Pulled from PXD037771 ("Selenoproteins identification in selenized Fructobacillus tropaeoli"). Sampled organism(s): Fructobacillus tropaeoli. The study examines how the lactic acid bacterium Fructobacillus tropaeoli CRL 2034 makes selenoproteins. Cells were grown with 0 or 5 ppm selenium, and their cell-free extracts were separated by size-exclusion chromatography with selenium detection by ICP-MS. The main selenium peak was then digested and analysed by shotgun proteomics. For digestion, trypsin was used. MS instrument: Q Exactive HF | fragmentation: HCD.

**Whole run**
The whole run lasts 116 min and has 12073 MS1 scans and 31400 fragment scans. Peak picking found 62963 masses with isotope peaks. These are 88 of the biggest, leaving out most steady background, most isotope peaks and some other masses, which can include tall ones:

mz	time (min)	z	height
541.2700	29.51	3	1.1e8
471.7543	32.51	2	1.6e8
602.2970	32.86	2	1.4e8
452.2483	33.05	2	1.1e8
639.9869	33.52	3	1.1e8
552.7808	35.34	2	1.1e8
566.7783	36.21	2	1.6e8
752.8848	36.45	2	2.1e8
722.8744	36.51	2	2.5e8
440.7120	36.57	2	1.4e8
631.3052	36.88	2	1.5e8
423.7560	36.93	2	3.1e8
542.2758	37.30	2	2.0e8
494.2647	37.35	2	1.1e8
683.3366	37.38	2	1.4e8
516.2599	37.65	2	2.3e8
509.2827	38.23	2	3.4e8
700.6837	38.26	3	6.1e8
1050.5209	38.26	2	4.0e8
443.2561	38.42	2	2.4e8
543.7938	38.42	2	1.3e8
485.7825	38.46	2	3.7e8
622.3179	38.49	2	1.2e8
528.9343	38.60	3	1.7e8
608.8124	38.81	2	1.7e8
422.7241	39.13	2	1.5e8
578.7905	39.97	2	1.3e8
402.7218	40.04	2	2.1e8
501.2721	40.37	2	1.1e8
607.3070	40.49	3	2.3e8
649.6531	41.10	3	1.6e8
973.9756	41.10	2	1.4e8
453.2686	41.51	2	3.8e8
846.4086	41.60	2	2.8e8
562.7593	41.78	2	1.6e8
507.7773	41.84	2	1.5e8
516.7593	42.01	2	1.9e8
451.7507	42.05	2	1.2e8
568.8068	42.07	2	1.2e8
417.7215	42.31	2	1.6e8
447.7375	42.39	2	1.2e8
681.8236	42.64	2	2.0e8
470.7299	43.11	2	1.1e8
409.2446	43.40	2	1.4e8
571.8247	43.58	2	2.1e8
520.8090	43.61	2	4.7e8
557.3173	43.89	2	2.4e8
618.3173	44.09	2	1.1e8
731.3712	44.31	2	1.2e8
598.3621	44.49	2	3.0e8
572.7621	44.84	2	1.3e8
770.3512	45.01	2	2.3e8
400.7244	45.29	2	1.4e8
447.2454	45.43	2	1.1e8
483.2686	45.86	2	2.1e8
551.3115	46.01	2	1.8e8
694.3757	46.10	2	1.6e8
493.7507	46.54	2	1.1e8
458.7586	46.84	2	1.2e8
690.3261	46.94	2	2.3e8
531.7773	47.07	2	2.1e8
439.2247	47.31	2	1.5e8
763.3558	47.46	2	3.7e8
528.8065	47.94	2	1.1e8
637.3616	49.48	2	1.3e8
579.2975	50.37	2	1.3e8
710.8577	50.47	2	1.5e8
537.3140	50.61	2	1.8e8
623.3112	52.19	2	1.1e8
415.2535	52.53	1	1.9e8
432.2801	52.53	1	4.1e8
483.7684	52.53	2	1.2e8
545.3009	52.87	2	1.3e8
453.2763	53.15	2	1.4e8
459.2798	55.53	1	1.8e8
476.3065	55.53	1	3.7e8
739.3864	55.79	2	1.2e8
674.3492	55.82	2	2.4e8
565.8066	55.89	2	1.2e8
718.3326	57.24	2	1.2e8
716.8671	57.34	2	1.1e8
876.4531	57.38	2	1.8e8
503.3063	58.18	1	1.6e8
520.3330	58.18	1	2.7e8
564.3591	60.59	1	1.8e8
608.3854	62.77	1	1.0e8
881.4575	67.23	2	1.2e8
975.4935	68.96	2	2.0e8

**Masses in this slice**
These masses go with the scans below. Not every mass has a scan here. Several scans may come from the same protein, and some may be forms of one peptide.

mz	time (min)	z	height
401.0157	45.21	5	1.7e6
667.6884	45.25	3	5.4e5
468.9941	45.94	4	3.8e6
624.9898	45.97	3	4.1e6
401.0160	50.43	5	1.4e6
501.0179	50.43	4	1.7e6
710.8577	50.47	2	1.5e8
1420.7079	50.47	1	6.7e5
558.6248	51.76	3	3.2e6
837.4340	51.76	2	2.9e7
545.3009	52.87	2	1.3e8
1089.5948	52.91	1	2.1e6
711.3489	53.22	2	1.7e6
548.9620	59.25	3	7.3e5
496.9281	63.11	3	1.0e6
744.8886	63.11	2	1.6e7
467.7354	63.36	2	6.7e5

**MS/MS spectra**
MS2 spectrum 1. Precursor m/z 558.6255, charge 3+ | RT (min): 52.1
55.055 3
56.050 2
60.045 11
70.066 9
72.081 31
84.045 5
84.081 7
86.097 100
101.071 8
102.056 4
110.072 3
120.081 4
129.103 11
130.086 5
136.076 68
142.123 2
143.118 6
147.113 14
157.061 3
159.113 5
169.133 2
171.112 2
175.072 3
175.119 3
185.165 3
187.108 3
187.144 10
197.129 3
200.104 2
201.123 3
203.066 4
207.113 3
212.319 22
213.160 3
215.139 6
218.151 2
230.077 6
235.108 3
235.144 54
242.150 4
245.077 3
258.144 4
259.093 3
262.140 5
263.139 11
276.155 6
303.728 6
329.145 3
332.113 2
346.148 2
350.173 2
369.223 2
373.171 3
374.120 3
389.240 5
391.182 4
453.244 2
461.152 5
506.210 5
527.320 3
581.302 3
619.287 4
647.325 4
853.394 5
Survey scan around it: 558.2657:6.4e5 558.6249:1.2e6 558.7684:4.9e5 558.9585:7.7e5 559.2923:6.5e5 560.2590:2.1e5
What each peak is: y1 +K 147.11, y2 +E 276.16, y3 +I 389.24, y5 +EE 647.33, b2 +IT 215.14, b5 +IQA 527.32, y1-H2O 129.10, y1-NH3 130.09, y2-H2O 258.14, b2-H2O 197.13, a2 187.14, internal AAG 200.10, internal GLSD 373.17, internal DEE 374.12, internal SDEE 461.15, Imm-S 60.05, Imm-E-H2O 84.05, Imm-K-NH3 84.08, Imm-L/I 86.10, Imm-Q 101.07, Imm-E 102.06
Call: ITIQAAGGLSDEEIEK 90%

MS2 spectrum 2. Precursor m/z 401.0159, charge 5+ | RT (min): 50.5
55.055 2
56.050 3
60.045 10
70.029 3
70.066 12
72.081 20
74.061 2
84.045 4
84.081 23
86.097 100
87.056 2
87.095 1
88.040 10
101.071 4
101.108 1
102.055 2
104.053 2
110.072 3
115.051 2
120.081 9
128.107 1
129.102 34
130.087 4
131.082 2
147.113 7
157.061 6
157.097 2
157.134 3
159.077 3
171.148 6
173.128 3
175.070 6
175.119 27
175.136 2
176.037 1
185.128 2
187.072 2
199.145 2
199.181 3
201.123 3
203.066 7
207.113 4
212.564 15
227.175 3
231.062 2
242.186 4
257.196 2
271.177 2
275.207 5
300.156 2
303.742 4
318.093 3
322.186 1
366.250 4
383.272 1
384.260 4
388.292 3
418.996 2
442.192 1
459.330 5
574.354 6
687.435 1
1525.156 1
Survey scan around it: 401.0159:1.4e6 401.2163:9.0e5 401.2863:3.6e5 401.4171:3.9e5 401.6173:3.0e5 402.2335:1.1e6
What each peak is: y1 +K 147.11, y1++ 74.06, y2 +K 275.21, y3 +L 388.29, y4 +A 459.33, y5 +D 574.35, y6 +L 687.44, b2 +LS 201.12, y1-H2O 129.10, y1-NH3 130.09, y2-H2O 257.20, a2 173.13, internal DAL 300.16, internal SDD 318.09, internal PTQD 442.19, Imm-S 60.05, Imm-P 70.07, Imm-Q-NH3 84.05, Imm-K-NH3 84.08, Imm-L/I 86.10, Imm-D 88.04, Imm-Q 101.07, Imm-K 101.11
Call: LSDDDKKPTQDALDALKK 90%

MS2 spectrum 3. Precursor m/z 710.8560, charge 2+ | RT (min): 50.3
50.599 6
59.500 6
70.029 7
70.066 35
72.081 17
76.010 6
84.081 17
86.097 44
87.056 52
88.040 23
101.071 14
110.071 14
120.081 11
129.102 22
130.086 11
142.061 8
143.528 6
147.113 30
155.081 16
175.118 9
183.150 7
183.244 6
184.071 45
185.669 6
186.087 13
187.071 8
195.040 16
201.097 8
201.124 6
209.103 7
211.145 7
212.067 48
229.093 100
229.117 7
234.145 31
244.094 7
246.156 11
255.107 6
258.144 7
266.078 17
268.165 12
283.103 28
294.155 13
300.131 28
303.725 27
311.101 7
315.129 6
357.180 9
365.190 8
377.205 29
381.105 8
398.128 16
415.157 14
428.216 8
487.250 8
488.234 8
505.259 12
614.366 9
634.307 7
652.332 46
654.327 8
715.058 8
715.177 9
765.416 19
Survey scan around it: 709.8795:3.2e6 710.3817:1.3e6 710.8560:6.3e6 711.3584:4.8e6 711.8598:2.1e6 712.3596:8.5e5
What each peak is: y1 +K 147.11, y3 +TE 377.21, y4 +Q 505.26, y5 +F 652.33, y6 +I 765.42, b2 +NN 229.09, b3 +A 300.13, b4 +D 415.16, y1-H2O 129.10, y1-NH3 130.09, y2-H2O 258.14, y4-H2O 487.25, y4-NH3 488.23, b2-NH3 212.07, b3-NH3 283.10, b4-NH3 398.13, a1 87.06, a2 201.10, internal NA 186.09, internal AD 187.07, internal DQ 244.09, internal ADQ 315.13, internal DQL 357.18, internal ADQL 428.22, Imm-K-NH3 84.08, Imm-L/I 86.10, Imm-D 88.04, Imm-Q 101.07, Imm-F 120.08
Call: NNADQLIFQTEK 99%

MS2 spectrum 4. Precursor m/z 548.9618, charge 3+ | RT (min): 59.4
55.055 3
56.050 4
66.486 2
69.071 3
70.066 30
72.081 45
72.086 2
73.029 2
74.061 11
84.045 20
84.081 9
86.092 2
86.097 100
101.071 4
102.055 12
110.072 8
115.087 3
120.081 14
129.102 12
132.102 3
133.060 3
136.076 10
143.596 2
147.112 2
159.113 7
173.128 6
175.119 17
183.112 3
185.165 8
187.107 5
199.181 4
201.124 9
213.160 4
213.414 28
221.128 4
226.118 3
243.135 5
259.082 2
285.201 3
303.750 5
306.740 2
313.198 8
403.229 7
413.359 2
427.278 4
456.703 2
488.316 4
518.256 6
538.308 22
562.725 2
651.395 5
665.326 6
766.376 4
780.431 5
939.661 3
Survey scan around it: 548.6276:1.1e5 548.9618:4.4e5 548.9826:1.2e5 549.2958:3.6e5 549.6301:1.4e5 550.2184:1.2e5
What each peak is: y1 +R 175.12, y3 +ID 403.23, y4 +D 518.26, y5 +F 665.33, y6 +T 766.38, b3 +RGV 313.20, b5 +PQ 538.31, b6 +I 651.40, b7 +E 780.43, a3 285.20, internal VT-CO 173.13, internal VT-H2O 183.11, internal VT 201.12, internal PQ 226.12, internal IE 243.14, Imm-P 70.07, Imm-V 72.08, Imm-T 74.06, Imm-E-H2O 84.05, Imm-L/I 86.10, Imm-Q 101.07, Imm-E 102.06, Imm-F 120.08
Call: RGVPQIEVTFDIDR 99%

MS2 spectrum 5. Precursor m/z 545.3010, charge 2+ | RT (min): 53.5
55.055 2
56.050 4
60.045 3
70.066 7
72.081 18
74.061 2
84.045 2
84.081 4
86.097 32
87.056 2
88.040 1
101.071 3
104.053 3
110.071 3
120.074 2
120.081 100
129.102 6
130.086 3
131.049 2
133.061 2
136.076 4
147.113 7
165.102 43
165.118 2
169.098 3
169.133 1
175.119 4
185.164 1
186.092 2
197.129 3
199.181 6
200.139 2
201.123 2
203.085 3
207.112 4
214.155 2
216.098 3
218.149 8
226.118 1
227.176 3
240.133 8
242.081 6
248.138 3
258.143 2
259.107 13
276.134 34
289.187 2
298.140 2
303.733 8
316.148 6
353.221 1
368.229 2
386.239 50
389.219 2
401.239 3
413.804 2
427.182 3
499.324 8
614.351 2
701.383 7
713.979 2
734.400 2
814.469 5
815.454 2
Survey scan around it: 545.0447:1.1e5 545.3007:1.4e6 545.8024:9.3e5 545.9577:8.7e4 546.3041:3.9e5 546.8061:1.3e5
What each peak is: y1 +K 147.11, y2 +A 218.15, y3 +A 289.19, y4 +P 386.24, y5 +I 499.32, y6 +D 614.35, y7 +S 701.38, y8 +L 814.47, b2 +FQ 276.13, b3 +L 389.22, y1-H2O 129.10, y1-NH3 130.09, y2-H2O 200.14, y2-NH3 201.12, y4-H2O 368.23, b2-NH3 259.11, a2 248.14, internal PA 169.10, internal PAA 240.13, internal LSD-H2O 298.14, internal LSD 316.15, internal IPAA 353.22, Imm-S 60.05, Imm-P 70.07, Imm-Q-NH3 84.05, Imm-K-NH3 84.08, Imm-L/I 86.10, Imm-D 88.04, Imm-Q 101.07, Imm-F 120.08
Call: FQLSDIPAAK 99%

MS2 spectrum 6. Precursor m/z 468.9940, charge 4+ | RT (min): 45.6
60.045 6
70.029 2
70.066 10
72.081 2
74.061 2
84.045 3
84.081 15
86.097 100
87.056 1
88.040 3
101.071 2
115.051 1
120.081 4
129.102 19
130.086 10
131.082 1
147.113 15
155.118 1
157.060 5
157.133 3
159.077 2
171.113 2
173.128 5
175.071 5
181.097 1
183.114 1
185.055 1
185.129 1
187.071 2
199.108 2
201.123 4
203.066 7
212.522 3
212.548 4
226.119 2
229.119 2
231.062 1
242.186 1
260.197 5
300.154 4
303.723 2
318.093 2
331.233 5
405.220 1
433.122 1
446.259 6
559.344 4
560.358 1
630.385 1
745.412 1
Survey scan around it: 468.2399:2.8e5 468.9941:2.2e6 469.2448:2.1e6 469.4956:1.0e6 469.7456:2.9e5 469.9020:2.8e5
Relative to scan 2, the neutral mass is about 128.10 Da lighter. Recurring here: scan 2's b2, y1 and y1++. Shifted by that mass: scan 2's y3 to 260.20 (y2 here), y4 to 331.23 (y3 here), y5 to 446.26 (y4 here), y6 to 559.34 (y5 here).
What each peak is: y1 +K 147.11, y1++ 74.06, y2 +L 260.20, y3 +A 331.23, y4 +D 446.26, y5 +L 559.34, y6 +A 630.39, y7 +D 745.41, b2 +LS 201.12, y1-H2O 129.10, y1-NH3 130.09, y2-H2O 242.19, b2-H2O 183.11, a2 173.13, internal AL-CO 157.13, internal DA-CO 159.08, internal PT-CO 171.11, internal SD-CO 175.07, internal PT-H2O 181.10, internal SD-H2O 185.06, internal AL 185.13, internal DA 187.07, internal PT 199.11, internal SD 203.07, internal LD 229.12, internal DD 231.06, internal DAL 300.15, internal SDD 318.09, internal SDDD 433.12, Imm-S 60.05, Imm-P 70.07, Imm-Q-NH3 84.05, Imm-K-NH3 84.08, Imm-L/I 86.10, Imm-D 88.04, Imm-Q 101.07
Call: LSDDDKKPTQDALDALK 99%

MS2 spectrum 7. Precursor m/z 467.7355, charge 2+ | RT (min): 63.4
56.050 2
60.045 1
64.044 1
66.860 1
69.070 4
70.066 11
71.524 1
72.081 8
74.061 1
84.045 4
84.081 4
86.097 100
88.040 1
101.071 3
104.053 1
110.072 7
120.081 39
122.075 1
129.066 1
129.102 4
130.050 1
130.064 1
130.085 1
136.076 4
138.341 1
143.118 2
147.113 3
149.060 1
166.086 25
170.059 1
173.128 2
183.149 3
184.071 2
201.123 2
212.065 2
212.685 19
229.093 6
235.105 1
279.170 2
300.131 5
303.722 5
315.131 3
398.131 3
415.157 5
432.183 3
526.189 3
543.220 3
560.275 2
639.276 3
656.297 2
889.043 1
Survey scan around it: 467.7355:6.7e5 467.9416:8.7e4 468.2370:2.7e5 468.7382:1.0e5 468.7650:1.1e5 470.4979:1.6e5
Compared with scan 3, this peptide measures about 486.24 Da lighter. Recurring here: that scan's b2, b3 and b4. Moved by the same mass: scan 3's y5 to 166.09 (y1 here), y6 to 279.17 (y2 here).
What each peak is: y1 +F 166.09, y2 +I 279.17, b2 +NN 229.09, b3 +A 300.13, b4 +D 415.16, b5 +Q 543.22, b6 +L 656.30, b2-NH3 212.07, b4-NH3 398.13, b5-NH3 526.19, b6-NH3 639.28, internal ADQ 315.13, Imm-Q-NH3 84.05, Imm-L/I 86.10, Imm-D 88.04, Imm-Q 101.07, Imm-F 120.08
Call: NNADQLIF 99%

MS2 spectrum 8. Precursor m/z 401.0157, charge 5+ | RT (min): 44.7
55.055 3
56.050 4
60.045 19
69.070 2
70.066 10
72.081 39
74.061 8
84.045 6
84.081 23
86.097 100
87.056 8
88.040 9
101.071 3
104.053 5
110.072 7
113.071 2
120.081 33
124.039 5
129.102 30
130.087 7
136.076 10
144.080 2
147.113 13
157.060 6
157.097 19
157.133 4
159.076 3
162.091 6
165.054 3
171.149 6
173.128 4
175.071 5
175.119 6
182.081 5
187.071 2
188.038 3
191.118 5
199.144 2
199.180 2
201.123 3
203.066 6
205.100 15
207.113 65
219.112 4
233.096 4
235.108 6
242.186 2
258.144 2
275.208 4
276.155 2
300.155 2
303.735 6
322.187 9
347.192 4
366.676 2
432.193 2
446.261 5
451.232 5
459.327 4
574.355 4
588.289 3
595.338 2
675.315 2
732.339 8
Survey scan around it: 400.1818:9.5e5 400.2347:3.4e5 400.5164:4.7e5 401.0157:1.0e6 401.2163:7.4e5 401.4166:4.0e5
Same precursor as scan 2, but 6 min earlier. Recurring here: scan 2's b2, y1, y1++, y2, y4 and y5.
What each peak is: y1 +K 147.11, y1++ 74.06, y2 +K 275.21, y4 +AL 459.33, y5 +D 574.36, b2 +LS 201.12, y1-H2O 129.10, y1-NH3 130.09, a2 173.13, internal DAL 300.16, Imm-S 60.05, Imm-P 70.07, Imm-Q-NH3 84.05, Imm-K-NH3 84.08, Imm-L/I 86.10, Imm-D 88.04, Imm-Q 101.07
Call: LSDDDKKPTQDALDALKK 90%

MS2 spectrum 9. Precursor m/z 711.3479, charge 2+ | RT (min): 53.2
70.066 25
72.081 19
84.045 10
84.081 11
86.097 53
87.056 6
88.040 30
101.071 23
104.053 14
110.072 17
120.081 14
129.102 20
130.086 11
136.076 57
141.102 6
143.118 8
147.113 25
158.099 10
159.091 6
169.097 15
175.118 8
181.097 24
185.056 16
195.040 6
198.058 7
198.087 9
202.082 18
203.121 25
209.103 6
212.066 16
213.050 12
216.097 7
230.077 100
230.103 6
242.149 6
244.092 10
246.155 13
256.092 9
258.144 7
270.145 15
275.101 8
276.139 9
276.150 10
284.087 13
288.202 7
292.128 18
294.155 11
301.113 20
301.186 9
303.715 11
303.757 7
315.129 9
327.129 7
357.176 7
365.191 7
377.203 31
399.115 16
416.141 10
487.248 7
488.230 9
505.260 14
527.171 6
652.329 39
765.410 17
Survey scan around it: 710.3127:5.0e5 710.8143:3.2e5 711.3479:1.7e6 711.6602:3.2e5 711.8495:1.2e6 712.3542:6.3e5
Compared with scan 3, the neutral mass is about 0.98 Da heavier. The peaks in common include scan 3's y1, y3, y4, y5 and y6. Shifted by that mass: that scan's b2 to 230.08, b3 to 301.11, b4 to 416.14.
What each peak is: y1 +K 147.11, y2 +E 276.15, y3 +T 377.20, y4 +Q 505.26, y5 +F 652.33, y6 +I 765.41, b2 +NN[Deamidated] 230.08, b3 +A 301.11, b4 +D 416.14, y1-H2O 129.10, y1-NH3 130.09, y2-H2O 258.14, y4-H2O 487.25, y4-NH3 488.23, b2-H2O 212.07, b2-NH3 213.05, b3-NH3 284.09, b4-NH3 399.12, b5-NH3 527.17, a1 87.06, a2 202.08, internal DQ-CO 216.10, internal QL 242.15, internal DQ 244.09, internal ADQ 315.13, internal DQL 357.18, Imm-E-H2O 84.05, Imm-K-NH3 84.08, Imm-L/I 86.10, Imm-D 88.04, Imm-Q 101.07, Imm-F 120.08
Call: NN[Deamidated]ADQLIFQTEK 80% or N[Deamidated]NADQLIFQTEK 15%
Positional isomers that this scan does not fully resolve.

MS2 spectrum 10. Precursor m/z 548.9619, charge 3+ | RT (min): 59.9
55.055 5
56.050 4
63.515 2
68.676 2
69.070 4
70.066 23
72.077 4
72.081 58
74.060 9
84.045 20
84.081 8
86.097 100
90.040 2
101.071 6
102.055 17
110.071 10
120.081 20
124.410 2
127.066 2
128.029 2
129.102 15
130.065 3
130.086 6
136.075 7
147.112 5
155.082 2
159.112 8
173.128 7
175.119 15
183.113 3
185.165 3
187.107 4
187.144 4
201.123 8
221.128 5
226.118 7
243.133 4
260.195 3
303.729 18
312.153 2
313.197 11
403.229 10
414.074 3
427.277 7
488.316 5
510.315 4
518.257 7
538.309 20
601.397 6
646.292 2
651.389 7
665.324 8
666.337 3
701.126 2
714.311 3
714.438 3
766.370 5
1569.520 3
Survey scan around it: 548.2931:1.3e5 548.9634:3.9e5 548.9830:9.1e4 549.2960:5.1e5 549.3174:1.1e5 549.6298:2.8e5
Same precursor as scan 4. Recurring here: that scan's b3, b5, b6, y1, y3, y4, y5 and y6.
What each peak is: y1 +R 175.12, y3 +ID 403.23, y4 +D 518.26, y5 +F 665.32, y6 +T 766.37, b3 +RGV 313.20, b5 +PQ 538.31, b6 +I 651.39, a5 510.32, internal VT-CO 173.13, internal VT-H2O 183.11, internal VT 201.12, internal PQ 226.12, internal IE 243.13, Imm-P 70.07, Imm-V 72.08, Imm-T 74.06, Imm-E-H2O 84.05, Imm-L/I 86.10, Imm-Q 101.07, Imm-E 102.06, Imm-F 120.08
Call: RGVPQIEVTFDIDR 99%

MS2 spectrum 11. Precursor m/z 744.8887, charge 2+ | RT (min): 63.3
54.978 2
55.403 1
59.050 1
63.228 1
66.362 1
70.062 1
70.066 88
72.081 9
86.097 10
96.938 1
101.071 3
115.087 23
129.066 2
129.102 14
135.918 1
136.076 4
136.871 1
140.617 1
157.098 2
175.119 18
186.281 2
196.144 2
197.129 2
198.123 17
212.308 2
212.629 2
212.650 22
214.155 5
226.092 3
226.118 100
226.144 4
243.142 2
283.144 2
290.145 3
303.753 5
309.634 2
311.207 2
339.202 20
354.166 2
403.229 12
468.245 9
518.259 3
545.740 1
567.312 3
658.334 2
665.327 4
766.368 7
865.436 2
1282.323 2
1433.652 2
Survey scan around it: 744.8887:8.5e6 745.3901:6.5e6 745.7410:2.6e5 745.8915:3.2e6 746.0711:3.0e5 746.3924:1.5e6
Relative to scan 4, this peptide measures about 156.10 Da lighter. The peaks in common include that scan's y1, y3, y4, y5 and y6. Moved by the same mass: scan 4's b3 to 157.10 (b2 here).
What each peak is: y1 +R 175.12, y2 +D 290.15, y3 +I 403.23, y4 +D 518.26, y5 +F 665.33, y6 +T 766.37, y7 +V 865.44, b2 +GV 157.10, y11-NH3++ 658.33, a2 129.10, internal VP 197.13, internal PQ-CO 198.12, internal PQ 226.12, internal PQI 339.20, internal PQIE 468.25, internal PQIEV 567.31, Imm-P 70.07, Imm-V 72.08, Imm-L/I 86.10, Imm-Q 101.07
Call: GVPQIEVTFDIDR 99%

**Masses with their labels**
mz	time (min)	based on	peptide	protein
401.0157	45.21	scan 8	LSDDDKKPTQDALDALKK	dnaK
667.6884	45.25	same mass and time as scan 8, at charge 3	LSDDDKKPTQDALDALKK	dnaK
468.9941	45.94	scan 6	LSDDDKKPTQDALDALK	dnaK
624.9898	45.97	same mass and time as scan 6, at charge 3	LSDDDKKPTQDALDALK	dnaK
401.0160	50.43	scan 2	LSDDDKKPTQDALDALKK	dnaK
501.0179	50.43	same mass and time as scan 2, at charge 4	LSDDDKKPTQDALDALKK	dnaK
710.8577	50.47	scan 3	NNADQLIFQTEK	dnaK
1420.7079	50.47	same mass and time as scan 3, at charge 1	NNADQLIFQTEK	dnaK
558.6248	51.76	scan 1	ITIQAAGGLSDEEIEK	dnaK
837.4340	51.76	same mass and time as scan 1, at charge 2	ITIQAAGGLSDEEIEK	dnaK
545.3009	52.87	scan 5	FQLSDIPAAK	dnaK
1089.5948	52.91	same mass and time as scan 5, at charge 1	FQLSDIPAAK	dnaK
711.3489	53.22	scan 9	NN[Deamidated]ADQLIFQTEK (site uncertain)	dnaK
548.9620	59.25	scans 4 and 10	RGVPQIEVTFDIDR	dnaK
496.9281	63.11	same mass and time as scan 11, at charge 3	GVPQIEVTFDIDR	dnaK
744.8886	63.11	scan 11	GVPQIEVTFDIDR	dnaK
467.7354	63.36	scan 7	NNADQLIF	dnaK

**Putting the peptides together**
- Scans 1, 2, 3, 4, 5, 6, 7, 8, 9, 10 and 11: 8 peptides of Chaperone protein DnaK (dnaK, A0ABN9YJH5). These scans cover residues 428-451, 470-485, 508-519 and 528-545 of its 615 residues.